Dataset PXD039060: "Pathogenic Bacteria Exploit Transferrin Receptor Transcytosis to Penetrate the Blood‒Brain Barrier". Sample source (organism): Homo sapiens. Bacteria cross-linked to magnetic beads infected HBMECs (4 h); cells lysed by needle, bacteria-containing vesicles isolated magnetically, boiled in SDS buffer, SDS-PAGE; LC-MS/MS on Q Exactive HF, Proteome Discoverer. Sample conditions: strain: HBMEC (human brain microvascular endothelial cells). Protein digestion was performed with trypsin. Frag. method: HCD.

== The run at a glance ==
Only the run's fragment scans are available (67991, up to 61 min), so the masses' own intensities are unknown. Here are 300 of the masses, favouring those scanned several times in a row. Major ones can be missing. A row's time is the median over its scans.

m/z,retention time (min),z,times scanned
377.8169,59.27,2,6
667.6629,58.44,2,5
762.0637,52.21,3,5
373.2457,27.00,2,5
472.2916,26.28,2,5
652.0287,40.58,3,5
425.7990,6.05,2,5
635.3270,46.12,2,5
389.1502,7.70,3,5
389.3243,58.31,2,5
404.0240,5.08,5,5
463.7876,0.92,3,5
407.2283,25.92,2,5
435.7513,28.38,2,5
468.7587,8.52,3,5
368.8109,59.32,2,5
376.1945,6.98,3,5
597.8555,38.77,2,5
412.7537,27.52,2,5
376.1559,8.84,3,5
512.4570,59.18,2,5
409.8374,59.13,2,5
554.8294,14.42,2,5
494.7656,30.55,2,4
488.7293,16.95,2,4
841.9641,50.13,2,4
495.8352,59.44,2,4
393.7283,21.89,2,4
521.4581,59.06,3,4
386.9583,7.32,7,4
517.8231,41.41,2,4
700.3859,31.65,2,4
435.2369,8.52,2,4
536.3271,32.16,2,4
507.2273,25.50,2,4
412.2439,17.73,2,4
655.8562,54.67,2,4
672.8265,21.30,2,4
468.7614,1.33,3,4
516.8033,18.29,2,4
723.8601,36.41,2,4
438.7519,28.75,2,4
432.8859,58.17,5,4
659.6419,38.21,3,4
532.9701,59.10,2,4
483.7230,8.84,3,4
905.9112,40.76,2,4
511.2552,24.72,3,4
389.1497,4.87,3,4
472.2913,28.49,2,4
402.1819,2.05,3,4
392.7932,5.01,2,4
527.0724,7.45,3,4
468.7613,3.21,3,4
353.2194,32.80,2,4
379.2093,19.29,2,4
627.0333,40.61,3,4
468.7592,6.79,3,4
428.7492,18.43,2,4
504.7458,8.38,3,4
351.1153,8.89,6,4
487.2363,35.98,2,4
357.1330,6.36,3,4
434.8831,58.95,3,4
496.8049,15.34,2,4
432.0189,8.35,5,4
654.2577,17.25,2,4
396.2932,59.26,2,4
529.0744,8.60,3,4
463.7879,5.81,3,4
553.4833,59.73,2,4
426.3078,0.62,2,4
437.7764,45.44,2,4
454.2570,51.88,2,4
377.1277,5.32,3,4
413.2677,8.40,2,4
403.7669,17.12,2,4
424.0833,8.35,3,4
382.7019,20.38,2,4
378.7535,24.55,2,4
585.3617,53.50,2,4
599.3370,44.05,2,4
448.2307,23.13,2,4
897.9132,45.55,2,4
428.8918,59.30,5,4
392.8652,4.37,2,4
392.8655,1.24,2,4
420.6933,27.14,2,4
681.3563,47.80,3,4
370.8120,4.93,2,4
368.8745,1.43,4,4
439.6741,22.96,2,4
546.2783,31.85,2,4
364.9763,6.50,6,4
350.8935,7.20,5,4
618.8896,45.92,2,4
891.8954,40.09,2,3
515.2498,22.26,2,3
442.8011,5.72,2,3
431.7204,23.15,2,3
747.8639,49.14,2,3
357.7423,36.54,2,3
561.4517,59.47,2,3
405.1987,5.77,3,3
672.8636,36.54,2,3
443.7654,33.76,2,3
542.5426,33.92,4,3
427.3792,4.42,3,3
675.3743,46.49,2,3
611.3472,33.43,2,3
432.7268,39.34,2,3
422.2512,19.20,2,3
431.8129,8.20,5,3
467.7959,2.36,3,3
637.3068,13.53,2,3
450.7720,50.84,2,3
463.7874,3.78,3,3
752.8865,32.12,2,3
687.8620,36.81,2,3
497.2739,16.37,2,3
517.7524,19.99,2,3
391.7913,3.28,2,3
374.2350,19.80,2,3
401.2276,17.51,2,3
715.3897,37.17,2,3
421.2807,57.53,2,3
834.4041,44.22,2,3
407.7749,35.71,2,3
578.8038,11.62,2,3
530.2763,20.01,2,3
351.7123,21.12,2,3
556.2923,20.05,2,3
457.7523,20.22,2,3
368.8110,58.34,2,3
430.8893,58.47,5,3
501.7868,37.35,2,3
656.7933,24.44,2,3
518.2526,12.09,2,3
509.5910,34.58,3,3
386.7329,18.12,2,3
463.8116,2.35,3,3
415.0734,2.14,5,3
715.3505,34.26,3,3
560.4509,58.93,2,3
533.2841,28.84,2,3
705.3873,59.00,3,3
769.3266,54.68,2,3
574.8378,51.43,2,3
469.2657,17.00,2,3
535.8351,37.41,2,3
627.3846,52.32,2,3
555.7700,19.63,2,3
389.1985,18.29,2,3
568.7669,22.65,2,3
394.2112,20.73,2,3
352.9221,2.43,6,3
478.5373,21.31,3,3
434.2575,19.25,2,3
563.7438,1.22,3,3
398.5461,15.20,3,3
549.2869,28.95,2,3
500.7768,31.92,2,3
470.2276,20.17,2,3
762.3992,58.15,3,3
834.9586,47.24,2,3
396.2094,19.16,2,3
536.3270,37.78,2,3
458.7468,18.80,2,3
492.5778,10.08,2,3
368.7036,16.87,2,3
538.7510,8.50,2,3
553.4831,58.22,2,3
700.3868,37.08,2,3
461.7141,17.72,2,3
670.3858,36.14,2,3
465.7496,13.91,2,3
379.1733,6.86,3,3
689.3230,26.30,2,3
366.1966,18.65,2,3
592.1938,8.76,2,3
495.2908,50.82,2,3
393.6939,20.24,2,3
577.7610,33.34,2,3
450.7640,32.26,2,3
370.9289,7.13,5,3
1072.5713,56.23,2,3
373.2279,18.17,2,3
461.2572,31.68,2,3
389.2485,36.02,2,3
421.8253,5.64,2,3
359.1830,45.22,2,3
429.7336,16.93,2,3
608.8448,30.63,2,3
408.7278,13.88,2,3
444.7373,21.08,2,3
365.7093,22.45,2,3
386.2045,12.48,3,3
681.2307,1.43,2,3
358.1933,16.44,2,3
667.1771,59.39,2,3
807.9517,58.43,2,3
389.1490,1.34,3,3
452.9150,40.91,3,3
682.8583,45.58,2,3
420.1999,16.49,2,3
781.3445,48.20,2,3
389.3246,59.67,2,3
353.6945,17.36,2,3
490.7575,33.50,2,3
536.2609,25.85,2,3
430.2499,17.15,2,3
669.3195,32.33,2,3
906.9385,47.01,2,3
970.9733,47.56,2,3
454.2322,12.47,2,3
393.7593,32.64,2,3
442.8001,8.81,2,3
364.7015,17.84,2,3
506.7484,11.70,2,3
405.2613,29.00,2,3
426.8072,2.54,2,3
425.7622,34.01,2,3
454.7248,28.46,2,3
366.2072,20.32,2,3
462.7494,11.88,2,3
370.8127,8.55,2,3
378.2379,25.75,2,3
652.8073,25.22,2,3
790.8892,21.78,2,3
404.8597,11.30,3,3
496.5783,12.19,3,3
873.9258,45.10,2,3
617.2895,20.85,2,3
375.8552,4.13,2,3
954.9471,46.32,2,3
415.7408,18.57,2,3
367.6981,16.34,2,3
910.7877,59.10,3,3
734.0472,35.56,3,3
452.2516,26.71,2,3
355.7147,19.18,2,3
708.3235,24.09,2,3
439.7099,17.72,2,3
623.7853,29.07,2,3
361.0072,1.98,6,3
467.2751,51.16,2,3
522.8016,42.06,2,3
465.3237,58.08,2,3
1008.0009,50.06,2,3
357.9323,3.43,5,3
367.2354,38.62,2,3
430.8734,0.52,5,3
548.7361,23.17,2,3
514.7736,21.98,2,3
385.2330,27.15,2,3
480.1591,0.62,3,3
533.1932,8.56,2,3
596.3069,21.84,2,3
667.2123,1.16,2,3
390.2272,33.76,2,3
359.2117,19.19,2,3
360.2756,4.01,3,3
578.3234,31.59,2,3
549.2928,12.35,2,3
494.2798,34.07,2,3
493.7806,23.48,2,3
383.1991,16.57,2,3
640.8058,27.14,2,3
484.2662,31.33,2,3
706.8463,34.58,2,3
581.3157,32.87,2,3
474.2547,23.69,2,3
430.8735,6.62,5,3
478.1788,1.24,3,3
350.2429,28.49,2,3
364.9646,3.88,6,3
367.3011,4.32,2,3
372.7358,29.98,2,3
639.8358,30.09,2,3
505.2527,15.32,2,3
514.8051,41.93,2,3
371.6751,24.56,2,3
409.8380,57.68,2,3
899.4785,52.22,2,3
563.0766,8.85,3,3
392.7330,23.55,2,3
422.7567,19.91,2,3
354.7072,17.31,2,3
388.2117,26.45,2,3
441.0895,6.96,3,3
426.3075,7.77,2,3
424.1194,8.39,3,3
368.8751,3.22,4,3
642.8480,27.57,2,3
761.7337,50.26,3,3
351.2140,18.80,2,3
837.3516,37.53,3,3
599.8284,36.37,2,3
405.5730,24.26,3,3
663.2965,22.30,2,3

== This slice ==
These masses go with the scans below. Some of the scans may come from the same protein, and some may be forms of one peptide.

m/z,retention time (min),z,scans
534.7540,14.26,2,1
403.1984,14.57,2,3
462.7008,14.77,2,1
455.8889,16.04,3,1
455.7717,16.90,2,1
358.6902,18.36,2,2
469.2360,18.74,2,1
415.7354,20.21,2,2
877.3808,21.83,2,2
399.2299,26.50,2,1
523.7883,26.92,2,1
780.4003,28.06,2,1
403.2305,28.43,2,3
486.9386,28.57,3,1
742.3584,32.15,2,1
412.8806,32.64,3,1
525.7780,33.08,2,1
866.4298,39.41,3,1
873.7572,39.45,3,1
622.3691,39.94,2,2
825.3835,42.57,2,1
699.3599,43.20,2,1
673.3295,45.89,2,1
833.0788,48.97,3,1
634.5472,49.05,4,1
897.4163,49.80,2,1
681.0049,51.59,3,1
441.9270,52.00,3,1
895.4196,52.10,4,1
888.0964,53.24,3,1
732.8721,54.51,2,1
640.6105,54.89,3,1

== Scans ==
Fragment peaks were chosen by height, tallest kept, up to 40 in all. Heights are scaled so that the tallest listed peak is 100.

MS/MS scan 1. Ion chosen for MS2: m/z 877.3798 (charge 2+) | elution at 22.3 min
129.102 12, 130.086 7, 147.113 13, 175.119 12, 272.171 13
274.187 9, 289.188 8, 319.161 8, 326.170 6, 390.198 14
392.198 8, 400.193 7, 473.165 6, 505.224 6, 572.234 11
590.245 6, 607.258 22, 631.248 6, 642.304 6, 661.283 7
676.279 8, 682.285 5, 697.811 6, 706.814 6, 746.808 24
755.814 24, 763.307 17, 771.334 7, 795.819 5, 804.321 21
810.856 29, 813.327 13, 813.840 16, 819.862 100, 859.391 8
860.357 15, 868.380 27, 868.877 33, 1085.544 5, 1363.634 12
Best hit: DPEEIEKEEQAAAEK, carrying a calcium ion in place of two protons (+37.947 Da) at an undetermined site, probability 40%
Protein: Small ribosomal subunit protein uS2 (RPSA, P08865) (or a close relative), if the peptide is right
Annotated peaks: {"129.102": "y1-H2O", "130.086": "y1-NH3", "147.113": "y1", "697.811": "y12-H2O++", "706.814": "y12++", "771.334": "y13++", "804.321": "b14++", "810.856": "y14-H2O++", "819.862": "y14++", "868.380": "precursor-H2O++", "868.877": "precursor-H2O++ iso1"}

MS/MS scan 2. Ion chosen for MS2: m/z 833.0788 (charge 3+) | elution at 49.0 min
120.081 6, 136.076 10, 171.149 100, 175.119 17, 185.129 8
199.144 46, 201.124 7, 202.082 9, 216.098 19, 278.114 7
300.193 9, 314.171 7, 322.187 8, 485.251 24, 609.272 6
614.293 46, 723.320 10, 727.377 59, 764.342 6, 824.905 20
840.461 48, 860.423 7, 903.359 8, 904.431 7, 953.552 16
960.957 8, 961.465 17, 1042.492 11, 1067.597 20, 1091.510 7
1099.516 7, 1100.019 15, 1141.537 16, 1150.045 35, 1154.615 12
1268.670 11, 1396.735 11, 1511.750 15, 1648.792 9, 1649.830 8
Best hit: VVTNYNSAHDQNSNLLIEYFR, probability 99%
Protein: Protein-glutamine gamma-glutamyltransferase 2 (TGM2, P21980)
Annotated peaks: {"120.081": "immonium F", "136.076": "immonium Y", "171.149": "a2", "175.119": "y1", "199.144": "b2", "201.124": "VT internal", "202.082": "NS internal", "216.098": "TN internal", "278.114": "NY internal", "300.193": "b3", "322.187": "y2", "485.251": "y3", "614.293": "y4", "727.377": "y5", "824.905": "y13++", "840.461": "y6", "860.423": "y14++", "953.552": "y7", "960.957": "y16++", "961.465": "y16++ iso1", "1042.492": "y17++", "1067.597": "y8", "1099.516": "y18++", "1100.019": "y18++ iso1", "1141.537": "y19-NH3++", "1150.045": "y19++", "1154.615": "y9", "1268.670": "y10", "1396.735": "y11", "1511.750": "y12", "1648.792": "y13"}

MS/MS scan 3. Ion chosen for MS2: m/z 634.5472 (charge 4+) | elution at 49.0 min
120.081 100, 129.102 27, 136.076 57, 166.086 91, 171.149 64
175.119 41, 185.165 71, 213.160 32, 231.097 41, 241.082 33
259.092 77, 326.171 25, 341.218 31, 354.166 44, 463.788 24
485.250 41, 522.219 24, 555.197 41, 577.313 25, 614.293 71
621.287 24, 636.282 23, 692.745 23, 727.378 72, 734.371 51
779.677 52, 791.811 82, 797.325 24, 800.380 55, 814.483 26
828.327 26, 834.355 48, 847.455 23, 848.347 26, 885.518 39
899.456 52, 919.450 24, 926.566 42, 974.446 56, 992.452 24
Best hit: VVTNYNSAHDQNSNLLIEYFR with a calcium ion in place of two protons (+37.947 Da); the site is not settled, probability 40%
Protein: Protein-glutamine gamma-glutamyltransferase 2 (TGM2, P21980), if the peptide is right
Annotated peaks: {"120.081": "immonium F", "136.076": "immonium Y", "171.149": "a2", "175.119": "y1", "341.218": "NLL internal", "485.250": "y3", "614.293": "y4", "727.378": "y5", "779.677": "y19+++", "791.811": "b14++", "848.347": "b15++"}

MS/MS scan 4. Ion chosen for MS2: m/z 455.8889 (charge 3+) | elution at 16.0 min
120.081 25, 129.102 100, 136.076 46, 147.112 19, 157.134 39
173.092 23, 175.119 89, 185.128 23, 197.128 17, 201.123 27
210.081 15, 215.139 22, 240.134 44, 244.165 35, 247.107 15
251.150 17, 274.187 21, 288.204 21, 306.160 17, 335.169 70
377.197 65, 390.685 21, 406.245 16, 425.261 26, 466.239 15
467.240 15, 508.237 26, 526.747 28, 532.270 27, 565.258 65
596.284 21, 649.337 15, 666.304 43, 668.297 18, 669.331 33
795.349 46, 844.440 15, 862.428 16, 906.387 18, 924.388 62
Best hit: LAEKEETGMAMR, probability 99%
Protein: Protein-glutamine gamma-glutamyltransferase 2 (TGM2, P21980)
Annotated peaks: {"157.134": "a2", "175.119": "y1", "185.128": "b2", "306.160": "y2", "377.197": "y3", "508.237": "y4", "526.747": "y9++", "565.258": "y5", "666.304": "y6", "795.349": "y7", "906.387": "y8-H2O", "924.388": "y8"}

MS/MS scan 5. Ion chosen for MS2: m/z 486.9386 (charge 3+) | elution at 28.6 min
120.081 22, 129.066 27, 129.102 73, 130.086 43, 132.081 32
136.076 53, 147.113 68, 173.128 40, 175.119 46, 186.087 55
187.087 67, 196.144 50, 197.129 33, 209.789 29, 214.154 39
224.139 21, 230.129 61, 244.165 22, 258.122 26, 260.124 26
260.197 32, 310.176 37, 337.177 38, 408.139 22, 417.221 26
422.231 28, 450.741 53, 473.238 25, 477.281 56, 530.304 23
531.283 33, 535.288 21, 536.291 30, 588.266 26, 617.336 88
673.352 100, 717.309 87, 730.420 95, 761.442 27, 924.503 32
Best hit: IGQVHYALETTVK, probability 90%
Protein: Leucyl-cystinyl aminopeptidase (LNPEP, Q9UIQ6)
Annotated peaks: {"129.102": "y1-H2O", "130.086": "y1-NH3", "136.076": "immonium Y", "147.113": "y1", "531.283": "y9++", "673.352": "y12++", "761.442": "y7", "924.503": "y8"}

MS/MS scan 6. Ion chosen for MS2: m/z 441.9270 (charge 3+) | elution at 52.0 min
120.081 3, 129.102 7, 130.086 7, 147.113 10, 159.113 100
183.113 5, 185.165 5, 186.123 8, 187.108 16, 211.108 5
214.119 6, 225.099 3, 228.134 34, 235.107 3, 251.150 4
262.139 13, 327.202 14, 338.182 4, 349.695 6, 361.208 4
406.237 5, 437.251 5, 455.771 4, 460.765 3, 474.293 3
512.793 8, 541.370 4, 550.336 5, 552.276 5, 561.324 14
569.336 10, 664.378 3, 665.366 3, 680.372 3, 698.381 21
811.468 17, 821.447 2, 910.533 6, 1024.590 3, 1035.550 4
Best hit: SVLNVLHSLVDK, probability 99%
Protein: Eukaryotic translation initiation factor 3 subunit L (EIF3L, Q9Y262)
Annotated peaks: {"129.102": "y1-H2O", "130.086": "y1-NH3", "147.113": "y1", "159.113": "a2", "186.123": "NV-CO internal", "187.108": "b2", "214.119": "NV internal", "225.099": "HS internal", "228.134": "LN internal", "251.150": "LH internal", "262.139": "y2", "327.202": "VLN internal", "338.182": "LHS internal", "349.695": "y6++", "361.208": "y3", "406.237": "y7++", "437.251": "VLHS internal", "455.771": "y8++", "474.293": "y4", "512.793": "y9++", "561.324": "y5", "569.336": "y10++", "680.372": "y6-H2O", "698.381": "y6", "811.468": "y7", "910.533": "y8"}

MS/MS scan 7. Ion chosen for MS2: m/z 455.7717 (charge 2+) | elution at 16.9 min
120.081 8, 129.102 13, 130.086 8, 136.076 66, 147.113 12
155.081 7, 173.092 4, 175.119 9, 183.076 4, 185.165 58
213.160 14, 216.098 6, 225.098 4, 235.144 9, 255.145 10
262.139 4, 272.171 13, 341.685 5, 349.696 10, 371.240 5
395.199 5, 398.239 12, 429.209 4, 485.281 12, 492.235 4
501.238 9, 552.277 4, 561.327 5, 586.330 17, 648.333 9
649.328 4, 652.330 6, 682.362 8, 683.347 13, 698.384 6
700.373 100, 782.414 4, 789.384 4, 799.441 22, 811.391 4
Against scan 6, this peptide measures about 413.23 Da lighter. The peaks in common include scan 6's y1, y2, y5, y6 and y6++.
Best hit: VLHSLVDK, probability 65%
Protein: Eukaryotic translation initiation factor 3 subunit L (EIF3L, Q9Y262), if the peptide is right
Annotated peaks: {"129.102": "y1-H2O", "130.086": "y1-NH3", "147.113": "y1", "185.165": "a2", "213.160": "b2", "262.139": "y2", "349.696": "y6++", "561.327": "y5", "698.384": "y6"}

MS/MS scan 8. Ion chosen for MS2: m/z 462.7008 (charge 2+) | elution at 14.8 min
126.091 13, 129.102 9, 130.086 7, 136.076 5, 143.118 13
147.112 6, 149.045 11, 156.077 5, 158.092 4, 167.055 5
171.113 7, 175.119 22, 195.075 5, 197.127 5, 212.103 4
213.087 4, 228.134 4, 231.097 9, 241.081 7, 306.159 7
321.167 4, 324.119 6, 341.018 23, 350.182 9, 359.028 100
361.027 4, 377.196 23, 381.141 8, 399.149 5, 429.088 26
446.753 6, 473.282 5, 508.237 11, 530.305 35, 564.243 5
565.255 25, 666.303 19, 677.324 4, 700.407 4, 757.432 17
Compared with scan 4, the neutral mass is about 441.26 Da lighter. Shared peaks include scan 4's y1, y2, y3, y4, y5 and y6.
Best hit: EETGMAMR, probability 99%
Protein: Protein-glutamine gamma-glutamyltransferase 2 (TGM2, P21980)
Annotated peaks: {"158.092": "y1-NH3", "175.119": "y1", "231.097": "a2", "241.081": "b2-H2O", "306.159": "y2", "377.196": "y3", "399.149": "b4-H2O", "508.237": "y4", "565.255": "y5", "666.303": "y6"}

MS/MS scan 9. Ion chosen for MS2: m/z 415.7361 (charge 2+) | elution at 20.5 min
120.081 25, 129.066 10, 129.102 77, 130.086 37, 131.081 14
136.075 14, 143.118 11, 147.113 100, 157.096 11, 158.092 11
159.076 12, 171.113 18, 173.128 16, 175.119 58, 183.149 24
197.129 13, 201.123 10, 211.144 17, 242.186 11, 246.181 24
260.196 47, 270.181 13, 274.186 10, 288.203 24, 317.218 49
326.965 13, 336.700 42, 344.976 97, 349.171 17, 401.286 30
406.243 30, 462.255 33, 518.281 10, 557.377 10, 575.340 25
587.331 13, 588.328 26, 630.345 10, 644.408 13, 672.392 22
Best hit: ASPLLSDK, probability 98%
Protein: Dedicator of cytokinesis protein 4 (DOCK4, Q8N1I0)
Annotated peaks: {"129.102": "y1-H2O", "130.086": "y1-NH3", "131.081": "a2", "147.113": "y1", "159.076": "b2", "336.700": "y6++", "349.171": "y3", "462.255": "y4", "575.340": "y5", "672.392": "y6"}

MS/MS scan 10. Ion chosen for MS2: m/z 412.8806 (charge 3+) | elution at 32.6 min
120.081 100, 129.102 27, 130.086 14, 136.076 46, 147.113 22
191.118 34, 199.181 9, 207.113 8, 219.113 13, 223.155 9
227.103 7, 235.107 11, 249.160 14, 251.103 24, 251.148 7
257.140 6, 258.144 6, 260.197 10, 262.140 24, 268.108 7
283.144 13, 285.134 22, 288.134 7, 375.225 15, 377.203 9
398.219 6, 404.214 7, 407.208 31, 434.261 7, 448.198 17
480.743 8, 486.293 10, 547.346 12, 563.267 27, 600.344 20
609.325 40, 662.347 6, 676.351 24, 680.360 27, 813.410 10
Best hit: LYFHIGETEK, probability 99%
Protein: Transmembrane emp24 domain-containing protein 9 (TMED9, Q9BVK6) (or a close relative)
Annotated peaks: {"120.081": "immonium F", "129.102": "y1-H2O", "130.086": "y1-NH3", "136.076": "immonium Y", "147.113": "y1", "223.155": "HI-CO internal", "249.160": "a2", "251.148": "HI internal", "257.140": "FH-CO internal", "258.144": "y2-H2O", "285.134": "FH internal", "377.203": "y3", "398.219": "FHI internal", "407.208": "y7++", "448.198": "YFH internal", "480.743": "y8++", "563.267": "y5", "676.351": "y6", "813.410": "y7"}

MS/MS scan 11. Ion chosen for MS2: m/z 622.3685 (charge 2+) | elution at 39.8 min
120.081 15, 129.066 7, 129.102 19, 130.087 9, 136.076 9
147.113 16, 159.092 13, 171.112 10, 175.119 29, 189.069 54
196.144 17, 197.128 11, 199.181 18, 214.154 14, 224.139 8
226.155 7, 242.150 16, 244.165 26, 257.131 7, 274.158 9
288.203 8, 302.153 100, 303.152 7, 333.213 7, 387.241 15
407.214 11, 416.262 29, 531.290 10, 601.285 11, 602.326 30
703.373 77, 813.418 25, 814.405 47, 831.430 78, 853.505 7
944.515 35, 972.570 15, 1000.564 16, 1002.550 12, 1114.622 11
Best hit: ILIRPEMFPK, probability 90%
Protein: Dedicator of cytokinesis protein 4 (DOCK4, Q8N1I0)
Annotated peaks: {"120.081": "immonium F", "129.102": "y1-H2O", "130.087": "y1-NH3", "147.113": "y1", "199.181": "a2", "226.155": "y2-H2O", "244.165": "y2", "288.203": "b5-H2O++", "853.505": "b7", "972.570": "a8", "1000.564": "b8"}

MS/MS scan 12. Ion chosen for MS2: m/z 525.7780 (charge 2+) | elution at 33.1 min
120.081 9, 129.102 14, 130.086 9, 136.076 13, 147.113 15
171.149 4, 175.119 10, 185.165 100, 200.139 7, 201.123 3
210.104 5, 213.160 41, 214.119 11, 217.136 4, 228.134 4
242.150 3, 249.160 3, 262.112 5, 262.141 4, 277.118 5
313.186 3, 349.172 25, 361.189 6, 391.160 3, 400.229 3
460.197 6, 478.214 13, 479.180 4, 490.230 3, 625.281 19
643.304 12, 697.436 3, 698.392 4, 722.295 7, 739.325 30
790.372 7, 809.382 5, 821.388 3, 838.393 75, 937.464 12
Best hit: LVVNFESDK, probability 99%
Protein: Protein-glutamine gamma-glutamyltransferase 2 (TGM2, P21980)
Annotated peaks: {"120.081": "immonium F", "129.102": "y1-H2O", "130.086": "y1-NH3", "147.113": "y1", "185.165": "a2", "213.160": "b2", "214.119": "VN internal", "262.141": "y2", "277.118": "FE internal", "313.186": "VVN internal", "349.172": "y3", "361.189": "VNF internal", "391.160": "NFE internal", "478.214": "y4", "479.180": "FESD internal", "490.230": "VNFE internal", "625.281": "y5", "722.295": "y6-NH3", "739.325": "y6", "838.393": "y7", "937.464": "y8"}

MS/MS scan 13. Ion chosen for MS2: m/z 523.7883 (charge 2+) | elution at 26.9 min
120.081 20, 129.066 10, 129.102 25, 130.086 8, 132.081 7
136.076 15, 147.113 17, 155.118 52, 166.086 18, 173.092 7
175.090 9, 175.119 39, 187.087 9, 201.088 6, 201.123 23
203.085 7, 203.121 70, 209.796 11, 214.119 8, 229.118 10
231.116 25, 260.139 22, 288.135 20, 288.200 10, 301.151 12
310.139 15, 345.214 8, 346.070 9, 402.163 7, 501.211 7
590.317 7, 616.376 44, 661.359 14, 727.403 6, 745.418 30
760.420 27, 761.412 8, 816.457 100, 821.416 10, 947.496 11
Best hit: VMAEGTAVLR, probability 99%
Protein: MOB-like protein phocein (MOB4, Q9Y3A3)
Annotated peaks: {"173.092": "TA internal", "175.090": "MA-CO internal", "175.119": "y1", "201.088": "AE internal", "203.085": "MA internal", "203.121": "a2", "231.116": "b2", "288.200": "y2", "616.376": "y6", "727.403": "y7-H2O", "745.418": "y7", "816.457": "y8", "947.496": "y9"}

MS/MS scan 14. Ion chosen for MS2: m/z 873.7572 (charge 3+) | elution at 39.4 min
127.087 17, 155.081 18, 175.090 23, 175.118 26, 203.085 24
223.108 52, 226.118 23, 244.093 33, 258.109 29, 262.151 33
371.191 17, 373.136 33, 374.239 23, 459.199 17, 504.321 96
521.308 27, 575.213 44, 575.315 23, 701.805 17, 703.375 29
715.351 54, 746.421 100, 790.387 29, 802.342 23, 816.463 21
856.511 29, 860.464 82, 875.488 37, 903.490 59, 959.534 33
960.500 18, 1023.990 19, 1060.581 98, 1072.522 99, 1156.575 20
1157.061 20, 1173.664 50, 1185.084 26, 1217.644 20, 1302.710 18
Best hit: SYGPAPGAGHVQEESNLSLQALESR with a sodium ion in place of a proton (+21.982 Da) (unlocalised), probability 90%
Protein: Aminoacyl tRNA synthase complex-interacting multifunctional protein 2 (AIMP2, Q13155)
Annotated peaks: {"175.118": "y1", "223.108": "a2", "226.118": "GPA internal", "262.151": "y2", "575.315": "y5", "701.805": "b14++", "703.375": "y6", "790.387": "y23+++", "802.342": "b16++", "816.463": "y7", "903.490": "y8", "1023.990": "y19++", "1072.522": "y20++", "1156.575": "y22++", "1185.084": "y23++", "1217.644": "y11"}

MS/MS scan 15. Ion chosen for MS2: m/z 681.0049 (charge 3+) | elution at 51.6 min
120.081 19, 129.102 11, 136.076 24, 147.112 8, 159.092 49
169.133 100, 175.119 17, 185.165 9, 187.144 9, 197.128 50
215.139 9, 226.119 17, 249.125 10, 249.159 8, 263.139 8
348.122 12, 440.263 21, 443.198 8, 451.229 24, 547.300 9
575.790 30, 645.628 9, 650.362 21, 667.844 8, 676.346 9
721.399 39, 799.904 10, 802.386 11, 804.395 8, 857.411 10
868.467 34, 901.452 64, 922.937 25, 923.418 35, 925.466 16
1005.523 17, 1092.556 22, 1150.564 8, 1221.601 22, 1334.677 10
Best hit: PVMDTYIESHFAGALAYR, probability 99%
Protein: Dedicator of cytokinesis protein 4 (DOCK4, Q8N1I0)
Annotated peaks: {"120.081": "immonium F", "136.076": "immonium Y", "169.133": "a2", "175.119": "y1", "197.128": "b2", "348.122": "MDT internal", "443.198": "b4", "650.362": "y6", "667.844": "y12++", "721.399": "y7", "799.904": "y14++", "802.386": "b7-H2O", "857.411": "y15++", "868.467": "y8", "922.937": "y16++", "1005.523": "y9", "1092.556": "y10", "1221.601": "y11", "1334.677": "y12"}

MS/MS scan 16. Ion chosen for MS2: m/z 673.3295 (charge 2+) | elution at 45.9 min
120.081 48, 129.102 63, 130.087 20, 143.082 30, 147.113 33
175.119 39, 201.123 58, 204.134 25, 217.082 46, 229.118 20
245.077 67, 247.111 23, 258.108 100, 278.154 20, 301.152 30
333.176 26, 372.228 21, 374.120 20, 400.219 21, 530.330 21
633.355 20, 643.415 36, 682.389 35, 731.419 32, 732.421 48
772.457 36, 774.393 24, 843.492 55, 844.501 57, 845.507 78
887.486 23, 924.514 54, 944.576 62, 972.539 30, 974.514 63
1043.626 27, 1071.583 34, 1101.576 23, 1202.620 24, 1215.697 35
Best hit: DEEEAELELLR, probability 99%
Protein: DNA polymerase delta subunit 4 (POLD4, Q9HCU8)
Annotated peaks: {"175.119": "y1", "217.082": "a2", "245.077": "b2", "374.120": "b3", "530.330": "y4", "643.415": "y5", "772.457": "y6", "843.492": "y7", "844.501": "y7 iso1", "972.539": "y8", "1101.576": "y9"}
Likely interfering peptide: AADISLDNLVEGK (2+, m/z 672.85): b2 143.082, y1 147.113, y2 204.134, b3 258.108, y3 333.176, y8 887.486, y9 974.514, y11 1202.620

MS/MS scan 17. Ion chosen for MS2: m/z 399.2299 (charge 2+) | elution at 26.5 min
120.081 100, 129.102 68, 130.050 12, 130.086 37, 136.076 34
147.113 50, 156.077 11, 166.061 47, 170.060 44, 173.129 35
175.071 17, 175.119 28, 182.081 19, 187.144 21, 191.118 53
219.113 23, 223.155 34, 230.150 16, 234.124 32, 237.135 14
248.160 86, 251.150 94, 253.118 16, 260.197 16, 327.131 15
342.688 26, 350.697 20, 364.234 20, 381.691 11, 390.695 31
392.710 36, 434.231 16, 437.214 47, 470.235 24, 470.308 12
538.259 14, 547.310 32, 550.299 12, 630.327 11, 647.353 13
Best hit: IHIADTK, probability 98%
Protein: Eukaryotic translation initiation factor 3 subunit L (EIF3L, Q9Y262)
Annotated peaks: {"129.102": "y1-H2O", "130.086": "y1-NH3", "147.113": "y1", "223.155": "a2", "230.150": "y2-H2O", "248.160": "y2", "251.150": "b2", "342.688": "y6++", "364.234": "b3", "437.214": "HIAD internal", "547.310": "y5", "550.299": "b5"}

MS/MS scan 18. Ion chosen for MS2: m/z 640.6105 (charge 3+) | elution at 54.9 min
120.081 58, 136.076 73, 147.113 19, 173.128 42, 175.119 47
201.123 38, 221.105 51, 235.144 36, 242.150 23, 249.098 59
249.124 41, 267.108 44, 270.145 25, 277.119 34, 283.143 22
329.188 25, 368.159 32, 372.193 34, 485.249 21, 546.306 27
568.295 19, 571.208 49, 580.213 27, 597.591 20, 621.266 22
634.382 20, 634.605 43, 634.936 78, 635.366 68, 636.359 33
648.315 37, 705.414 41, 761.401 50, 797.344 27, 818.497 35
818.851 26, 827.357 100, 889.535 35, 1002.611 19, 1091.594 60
Best hit: EHPWEVMPDLYFYR + a calcium ion in place of two protons (+37.947 Da) (site open), probability 40%
Protein: Small ribosomal subunit protein uS2 (RPSA, P08865) (or a close relative), if the peptide is right
Annotated peaks: {"120.081": "immonium F", "136.076": "immonium Y", "175.119": "y1", "249.098": "b2-H2O", "267.108": "b2", "485.249": "y3", "571.208": "b9-H2O++", "580.213": "b9++", "597.591": "y13+++", "634.605": "precursor-H2O+++", "634.936": "precursor-NH3+++", "648.315": "y4", "761.401": "y5", "818.851": "y12-NH3++", "827.357": "y12++"}

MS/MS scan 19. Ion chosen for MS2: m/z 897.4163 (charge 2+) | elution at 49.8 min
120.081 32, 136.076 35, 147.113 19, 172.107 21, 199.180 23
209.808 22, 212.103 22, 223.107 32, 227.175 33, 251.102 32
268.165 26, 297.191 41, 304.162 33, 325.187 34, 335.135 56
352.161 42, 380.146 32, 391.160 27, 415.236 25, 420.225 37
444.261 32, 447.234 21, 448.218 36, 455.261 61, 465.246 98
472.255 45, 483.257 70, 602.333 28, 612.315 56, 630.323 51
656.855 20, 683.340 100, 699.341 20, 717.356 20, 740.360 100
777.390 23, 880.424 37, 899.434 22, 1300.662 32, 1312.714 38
Best hit: no reliable match

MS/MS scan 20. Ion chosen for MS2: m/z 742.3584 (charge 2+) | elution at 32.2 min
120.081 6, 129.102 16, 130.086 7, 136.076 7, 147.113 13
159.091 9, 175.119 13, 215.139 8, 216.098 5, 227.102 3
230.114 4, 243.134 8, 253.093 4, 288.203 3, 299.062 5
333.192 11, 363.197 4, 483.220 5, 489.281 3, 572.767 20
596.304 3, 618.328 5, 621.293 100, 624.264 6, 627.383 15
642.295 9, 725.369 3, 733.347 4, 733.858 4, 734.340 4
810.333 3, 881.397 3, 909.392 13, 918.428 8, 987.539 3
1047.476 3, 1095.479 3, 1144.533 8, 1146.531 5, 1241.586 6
Best hit: LEPPEGQDEGVWK, probability 99%
Protein: MOB-like protein phocein (MOB4, Q9Y3A3)
Annotated peaks: {"129.102": "y1-H2O", "130.086": "y1-NH3", "147.113": "y1", "159.091": "immonium W", "215.139": "a2", "227.102": "EP internal", "243.134": "b2", "333.192": "y2", "489.281": "y4", "572.767": "y10++", "618.328": "y5", "621.293": "y11++", "624.264": "PPEGQD internal", "733.347": "y6", "734.340": "b7-NH3", "918.428": "y8", "1047.476": "y9", "1144.533": "y10", "1241.586": "y11"}

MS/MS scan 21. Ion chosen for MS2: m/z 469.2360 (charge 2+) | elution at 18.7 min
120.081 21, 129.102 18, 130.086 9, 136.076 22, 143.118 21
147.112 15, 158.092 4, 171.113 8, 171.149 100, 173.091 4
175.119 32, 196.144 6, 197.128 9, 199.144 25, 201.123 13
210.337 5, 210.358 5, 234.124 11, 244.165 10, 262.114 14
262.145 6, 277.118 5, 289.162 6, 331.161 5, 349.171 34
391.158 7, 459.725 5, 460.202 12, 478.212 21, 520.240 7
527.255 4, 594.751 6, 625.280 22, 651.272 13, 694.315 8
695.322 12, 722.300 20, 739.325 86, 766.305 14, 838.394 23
Compared with scan 12, the neutral mass is about 113.08 Da lighter. Shared peaks include scan 12's y1, y3, y4, y5, y6 and y7.
Best hit: VVNFESDK, probability 99%
Protein: Protein-glutamine gamma-glutamyltransferase 2 (TGM2, P21980)
Annotated peaks: {"120.081": "immonium F", "129.102": "y1-H2O", "130.086": "y1-NH3", "147.112": "y1", "171.149": "a2", "199.144": "b2", "277.118": "FE internal", "331.161": "y3-H2O", "349.171": "y3", "391.158": "NFE internal", "460.202": "y4-H2O", "478.212": "y4", "625.280": "y5", "722.300": "y6-NH3", "739.325": "y6", "838.394": "y7"}

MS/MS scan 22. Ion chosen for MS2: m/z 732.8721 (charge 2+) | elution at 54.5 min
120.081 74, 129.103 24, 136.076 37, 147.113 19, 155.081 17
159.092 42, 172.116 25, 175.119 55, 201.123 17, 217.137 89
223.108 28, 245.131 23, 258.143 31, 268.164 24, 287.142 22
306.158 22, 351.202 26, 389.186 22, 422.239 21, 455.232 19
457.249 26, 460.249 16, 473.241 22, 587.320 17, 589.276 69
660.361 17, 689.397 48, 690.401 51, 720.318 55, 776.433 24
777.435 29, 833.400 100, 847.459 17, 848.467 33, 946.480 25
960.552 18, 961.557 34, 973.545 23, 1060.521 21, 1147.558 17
Best hit: LGFSNIIMPGEMR, probability 99%
Protein: Dedicator of cytokinesis protein 4 (DOCK4, Q8N1I0)
Annotated peaks: {"120.081": "immonium F", "175.119": "y1", "306.158": "y2", "589.276": "y5", "720.318": "y6", "833.400": "y7", "946.480": "y8", "1060.521": "y9", "1147.558": "y10"}

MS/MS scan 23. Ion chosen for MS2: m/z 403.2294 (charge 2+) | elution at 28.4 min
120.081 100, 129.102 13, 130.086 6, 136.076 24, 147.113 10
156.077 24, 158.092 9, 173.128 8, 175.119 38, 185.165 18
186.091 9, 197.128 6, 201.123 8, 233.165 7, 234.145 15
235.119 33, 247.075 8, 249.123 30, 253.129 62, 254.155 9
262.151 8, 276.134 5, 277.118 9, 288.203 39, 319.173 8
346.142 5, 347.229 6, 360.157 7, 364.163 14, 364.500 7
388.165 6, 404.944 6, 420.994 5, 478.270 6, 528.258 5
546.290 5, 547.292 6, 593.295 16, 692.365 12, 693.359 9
Best hit: IVDMLSK, probability 85%; IVDIM(ox)AK, probability 5%
Protein: Afadin (AFDN, P55196)
Annotated peaks (first sequence): {"129.102": "y1-H2O", "130.086": "y1-NH3", "147.113": "y1", "185.165": "a2", "234.145": "y2", "347.229": "y3", "478.270": "y4", "593.295": "y5", "692.365": "y6"}

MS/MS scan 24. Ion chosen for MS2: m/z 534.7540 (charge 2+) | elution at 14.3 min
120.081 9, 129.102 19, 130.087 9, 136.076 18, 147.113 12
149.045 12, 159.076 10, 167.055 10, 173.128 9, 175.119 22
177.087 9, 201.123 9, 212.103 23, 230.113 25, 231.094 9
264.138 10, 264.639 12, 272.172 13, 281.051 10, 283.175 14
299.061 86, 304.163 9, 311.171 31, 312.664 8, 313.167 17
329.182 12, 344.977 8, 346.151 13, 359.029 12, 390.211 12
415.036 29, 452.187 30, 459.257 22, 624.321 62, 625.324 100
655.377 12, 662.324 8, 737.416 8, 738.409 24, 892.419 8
Best hit: ADHQPLTEAS, probability 65%
Protein: Small ribosomal subunit protein uS2 (RPSA, P08865) (or a close relative), if the peptide is right
Annotated peaks: {"159.076": "a2", "177.087": "y2", "452.187": "b4", "662.324": "b6", "892.419": "b8"}

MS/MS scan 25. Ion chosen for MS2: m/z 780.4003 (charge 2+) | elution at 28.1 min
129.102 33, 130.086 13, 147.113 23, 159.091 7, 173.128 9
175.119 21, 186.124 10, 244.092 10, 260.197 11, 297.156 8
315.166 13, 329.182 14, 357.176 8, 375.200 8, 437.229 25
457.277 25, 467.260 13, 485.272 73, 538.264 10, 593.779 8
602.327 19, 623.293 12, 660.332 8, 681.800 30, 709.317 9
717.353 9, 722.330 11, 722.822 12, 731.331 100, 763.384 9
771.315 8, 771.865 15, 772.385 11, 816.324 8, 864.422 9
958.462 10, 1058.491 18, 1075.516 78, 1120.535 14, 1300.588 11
Best hit: KGEGLPNFDNNNIK, probability 99%
Protein: DnaJ homolog subfamily B member 11 (DNAJB11, Q9UBS4)
Annotated peaks: {"129.102": "y1-H2O", "130.086": "y1-NH3", "147.113": "y1", "186.124": "b2", "244.092": "GEG internal", "260.197": "y2", "297.156": "b3-H2O", "315.166": "b3", "357.176": "GEGL internal", "457.277": "a5", "467.260": "b5-H2O", "485.272": "b5", "538.264": "y9++", "593.779": "b11++", "602.327": "y5", "717.353": "y6", "864.422": "y7", "958.462": "b9", "1058.491": "y9-NH3", "1075.516": "y9", "1300.588": "b12"}

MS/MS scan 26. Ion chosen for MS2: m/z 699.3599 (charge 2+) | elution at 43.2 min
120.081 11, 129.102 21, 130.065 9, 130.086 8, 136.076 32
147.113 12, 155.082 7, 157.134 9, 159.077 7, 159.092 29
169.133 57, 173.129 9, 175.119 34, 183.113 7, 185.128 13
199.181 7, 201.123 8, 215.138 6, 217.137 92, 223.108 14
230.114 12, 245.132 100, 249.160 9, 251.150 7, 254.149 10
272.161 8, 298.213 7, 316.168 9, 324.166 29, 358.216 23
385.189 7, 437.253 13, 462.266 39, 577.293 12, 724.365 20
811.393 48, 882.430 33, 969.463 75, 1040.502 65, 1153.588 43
Best hit: IMLASASFDSTVR, probability 50%; LMLASASFDSTVR, probability 50%
Protein: F-box-like/WD repeat-containing protein TBL1XR1 (TBL1XR1, Q9BZK7) (or a close relative)
Annotated peaks (first sequence): {"120.081": "immonium F", "157.134": "LA-CO internal", "159.077": "AS internal", "173.129": "TV-CO internal", "175.119": "y1", "183.113": "TV-H2O internal", "185.128": "LA internal", "201.123": "TV internal", "217.137": "a2", "230.114": "ASA internal", "245.132": "b2", "254.149": "LAS-H2O internal", "272.161": "LAS internal", "316.168": "MLA internal", "358.216": "b3", "462.266": "y4", "577.293": "y5", "724.365": "y6", "811.393": "y7", "882.430": "y8", "969.463": "y9", "1040.502": "y10", "1153.588": "y11"}

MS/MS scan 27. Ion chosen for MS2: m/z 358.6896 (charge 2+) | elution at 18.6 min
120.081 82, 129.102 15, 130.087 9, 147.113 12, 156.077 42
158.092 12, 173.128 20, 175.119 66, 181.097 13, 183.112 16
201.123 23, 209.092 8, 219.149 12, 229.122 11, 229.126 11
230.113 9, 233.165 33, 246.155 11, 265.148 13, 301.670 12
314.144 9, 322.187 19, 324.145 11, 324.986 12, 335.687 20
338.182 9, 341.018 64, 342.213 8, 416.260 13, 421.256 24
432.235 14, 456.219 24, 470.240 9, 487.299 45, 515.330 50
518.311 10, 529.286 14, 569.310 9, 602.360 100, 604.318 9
Best hit: FLAAGTH, probability 70%
Protein: Small ribosomal subunit protein uS2 (RPSA, P08865) (or a close relative), if the peptide is right
Annotated peaks: {"120.081": "immonium F", "156.077": "y1", "230.113": "AGT internal", "233.165": "a2", "314.144": "y3", "456.219": "y5", "569.310": "y6"}

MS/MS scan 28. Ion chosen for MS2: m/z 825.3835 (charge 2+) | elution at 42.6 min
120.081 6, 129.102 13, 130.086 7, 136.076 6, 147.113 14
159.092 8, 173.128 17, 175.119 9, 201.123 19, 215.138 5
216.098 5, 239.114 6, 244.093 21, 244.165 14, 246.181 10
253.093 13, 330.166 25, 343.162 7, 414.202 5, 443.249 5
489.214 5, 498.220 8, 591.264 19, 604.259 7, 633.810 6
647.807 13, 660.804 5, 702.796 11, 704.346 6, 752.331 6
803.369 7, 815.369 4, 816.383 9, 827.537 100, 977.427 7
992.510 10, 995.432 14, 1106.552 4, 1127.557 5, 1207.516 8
Best hit: no peptide assigned

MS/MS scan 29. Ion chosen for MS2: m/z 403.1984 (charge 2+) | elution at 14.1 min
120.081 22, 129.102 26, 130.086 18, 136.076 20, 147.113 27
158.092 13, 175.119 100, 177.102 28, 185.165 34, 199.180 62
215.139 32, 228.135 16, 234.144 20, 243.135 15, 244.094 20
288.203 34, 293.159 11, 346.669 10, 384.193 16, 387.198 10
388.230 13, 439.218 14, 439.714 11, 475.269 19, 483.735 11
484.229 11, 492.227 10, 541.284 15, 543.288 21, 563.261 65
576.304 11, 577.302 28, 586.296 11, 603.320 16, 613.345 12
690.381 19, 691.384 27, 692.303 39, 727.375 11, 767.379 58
Best hit: IEAAMDR, probability 95%
Protein: Afadin (AFDN, P55196)
Annotated peaks: {"158.092": "y1-NH3", "175.119": "y1", "215.139": "a2", "243.135": "b2", "492.227": "y4", "563.261": "y5", "692.303": "y6"}

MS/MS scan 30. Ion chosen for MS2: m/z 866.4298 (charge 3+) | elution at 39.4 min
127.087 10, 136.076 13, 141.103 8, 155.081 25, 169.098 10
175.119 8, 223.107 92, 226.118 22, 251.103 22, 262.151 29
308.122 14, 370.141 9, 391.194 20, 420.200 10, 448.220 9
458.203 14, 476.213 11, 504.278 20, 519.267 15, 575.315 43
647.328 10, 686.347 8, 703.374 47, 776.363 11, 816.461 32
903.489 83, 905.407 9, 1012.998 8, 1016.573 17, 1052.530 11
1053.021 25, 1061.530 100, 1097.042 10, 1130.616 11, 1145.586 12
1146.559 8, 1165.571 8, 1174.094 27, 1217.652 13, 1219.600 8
Against scan 14, the neutral mass is about 21.98 Da lighter. The peaks in common include scan 14's y1, y2, y5, y6, y7, y8 and y11. Moved by the same mass, divided by the ion's charge: scan 14's y19++ to 1012.998, y20++ to 1061.530, y23++ to 1174.094.
Best hit: SYGPAPGAGHVQEESNLSLQALESR, probability 99%
Protein: Aminoacyl tRNA synthase complex-interacting multifunctional protein 2 (AIMP2, Q13155)
Annotated peaks: {"127.087": "GP-CO internal", "136.076": "immonium Y", "141.103": "PA-CO internal", "155.081": "GP internal", "169.098": "PA internal", "175.119": "y1", "223.107": "a2", "226.118": "GPA internal", "251.103": "b2", "262.151": "y2", "308.122": "b3", "391.194": "y3", "420.200": "PGAGH internal", "448.220": "a5", "458.203": "b5-H2O", "476.213": "b5", "504.278": "y4", "519.267": "PGAGHV internal", "575.315": "y5", "686.347": "y6-NH3", "703.374": "y6", "816.461": "y7", "903.489": "y8", "1012.998": "y19++", "1016.573": "y9", "1052.530": "y20-H2O++", "1053.021": "y20-NH3++", "1061.530": "y20++", "1097.042": "y21++", "1130.616": "y10", "1165.571": "y23-NH3++", "1174.094": "y23++", "1217.652": "y11"}

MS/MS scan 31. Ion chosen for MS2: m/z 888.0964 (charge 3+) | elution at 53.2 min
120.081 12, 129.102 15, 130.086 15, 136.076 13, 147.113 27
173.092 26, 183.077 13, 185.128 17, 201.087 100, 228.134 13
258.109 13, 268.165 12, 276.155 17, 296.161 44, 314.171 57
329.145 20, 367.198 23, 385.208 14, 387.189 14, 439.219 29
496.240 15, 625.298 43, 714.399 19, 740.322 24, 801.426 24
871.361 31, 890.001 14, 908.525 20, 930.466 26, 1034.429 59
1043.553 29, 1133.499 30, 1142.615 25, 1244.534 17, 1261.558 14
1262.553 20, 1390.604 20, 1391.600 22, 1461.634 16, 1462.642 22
Best hit: TGIDNPMFDTEEGIVLESPHYAVK, probability 90%
Protein: Protein PALS1 (PALS1, Q8N3R9)
Annotated peaks: {"120.081": "immonium F", "129.102": "y1-H2O", "130.086": "y1-NH3", "136.076": "immonium Y", "147.113": "y1", "387.189": "b4", "714.399": "y6", "801.426": "y7", "930.466": "y8", "1043.553": "y9", "1142.615": "y10"}

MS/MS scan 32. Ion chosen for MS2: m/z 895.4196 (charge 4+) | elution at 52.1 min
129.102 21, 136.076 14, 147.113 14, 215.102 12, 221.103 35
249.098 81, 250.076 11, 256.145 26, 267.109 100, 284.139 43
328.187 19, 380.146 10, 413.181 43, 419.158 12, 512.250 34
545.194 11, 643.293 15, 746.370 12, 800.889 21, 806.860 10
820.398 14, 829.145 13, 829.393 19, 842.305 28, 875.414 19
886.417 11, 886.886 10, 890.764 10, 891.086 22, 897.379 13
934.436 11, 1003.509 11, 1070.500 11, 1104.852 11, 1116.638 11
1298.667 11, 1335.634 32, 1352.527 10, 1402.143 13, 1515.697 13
Best hit: EHPWEVMPDLYFYRDPEEIEKEEQAAAEK, probability 90%
Protein: Small ribosomal subunit protein uS2 (RPSA, P08865) (or a close relative)
Annotated peaks: {"129.102": "y1-H2O", "136.076": "immonium Y", "147.113": "y1", "249.098": "b2-H2O", "256.145": "PW-CO internal", "267.109": "b2", "284.139": "PW internal", "413.181": "PWE internal", "512.250": "PWEV internal", "643.293": "PWEVM internal", "746.370": "y7", "800.889": "y14++", "875.414": "y8", "890.764": "y22+++", "934.436": "y23+++", "1003.509": "y9", "1104.852": "y27+++", "1335.634": "y22++"}

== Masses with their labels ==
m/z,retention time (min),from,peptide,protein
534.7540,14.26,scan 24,ADHQPLTEAS (uncertain),"RPSA (or a close relative), if the peptide is right"
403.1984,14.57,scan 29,IEAAMDR,AFDN
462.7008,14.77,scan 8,EETGMAMR,TGM2
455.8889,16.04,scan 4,LAEKEETGMAMR,TGM2
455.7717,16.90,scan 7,VLHSLVDK (uncertain),"EIF3L, if the peptide is right"
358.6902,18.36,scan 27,FLAAGTH (uncertain),"RPSA (or a close relative), if the peptide is right"
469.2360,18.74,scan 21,VVNFESDK,TGM2
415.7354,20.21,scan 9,ASPLLSDK,DOCK4
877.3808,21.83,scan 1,DPEEIEKEEQAAAEK + a calcium ion in place of two protons (+37.947 Da) (site open) (only a guess),"RPSA (or a close relative), if the peptide is right"
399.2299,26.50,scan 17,IHIADTK,EIF3L
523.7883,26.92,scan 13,VMAEGTAVLR,MOB4
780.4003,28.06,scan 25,KGEGLPNFDNNNIK,DNAJB11
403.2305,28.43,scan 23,IVDMLSK,AFDN
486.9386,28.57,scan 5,IGQVHYALETTVK,LNPEP
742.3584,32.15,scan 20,LEPPEGQDEGVWK,MOB4
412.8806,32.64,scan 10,LYFHIGETEK,TMED9 (or a close relative)
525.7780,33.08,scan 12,LVVNFESDK,TGM2
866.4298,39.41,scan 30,SYGPAPGAGHVQEESNLSLQALESR,AIMP2
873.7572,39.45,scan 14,SYGPAPGAGHVQEESNLSLQALESR with a sodium ion in place of a proton (+21.982 Da); the site is not settled,AIMP2
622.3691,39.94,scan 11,ILIRPEMFPK,DOCK4
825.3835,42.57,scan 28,unknown,-
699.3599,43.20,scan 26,IMLASASFDSTVR (I or L uncertain),TBL1XR1 (or a close relative)
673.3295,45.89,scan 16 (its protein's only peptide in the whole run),DEEEAELELLR,POLD4 (rests on one peptide)
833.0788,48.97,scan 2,VVTNYNSAHDQNSNLLIEYFR,TGM2
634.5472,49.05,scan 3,VVTNYNSAHDQNSNLLIEYFR with a calcium ion in place of two protons (+37.947 Da) (unlocalised) (only a guess),"TGM2, if the peptide is right"
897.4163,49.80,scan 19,unknown,-
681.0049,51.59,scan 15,PVMDTYIESHFAGALAYR,DOCK4
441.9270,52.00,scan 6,SVLNVLHSLVDK,EIF3L
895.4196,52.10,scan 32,EHPWEVMPDLYFYRDPEEIEKEEQAAAEK,RPSA (or a close relative)
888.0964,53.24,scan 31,TGIDNPMFDTEEGIVLESPHYAVK,PALS1
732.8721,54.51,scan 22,LGFSNIIMPGEMR,DOCK4
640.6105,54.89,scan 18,"EHPWEVMPDLYFYR and a calcium ion in place of two protons (+37.947 Da), position not fixed by the fragments (only a guess)","RPSA (or a close relative), if the peptide is right"

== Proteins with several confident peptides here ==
- Scans 2, 4, 8, 12 and 21: 5 peptides of Protein-glutamine gamma-glutamyltransferase 2 (TGM2, P21980). These scans cover residues 297-317, 465-476 and 664-672 of its 687 residues. Scan 3 may belong here too.
- Scans 6 and 17: 2 peptides of Eukaryotic translation initiation factor 3 subunit L (EIF3L, Q9Y262). These scans cover residues 226-237 and 528-534 of its 564 residues. Scan 7 may belong here too.
- Scans 9, 11, 15 and 22: 4 peptides of Dedicator of cytokinesis protein 4 (DOCK4, Q8N1I0). These scans cover residues 389-401, 659-676, 957-966 and 1699-1706 of its 1966 residues.
- Scans 13 and 20: 2 peptides of MOB-like protein phocein (MOB4, Q9Y3A3). These scans cover residues 2-11 and 58-70 of its 225 residues.
- Scans 23 and 29: 2 peptides of Afadin (AFDN, P55196). These scans cover residues 1292-1298 and 1532-1538 of its 1824 residues.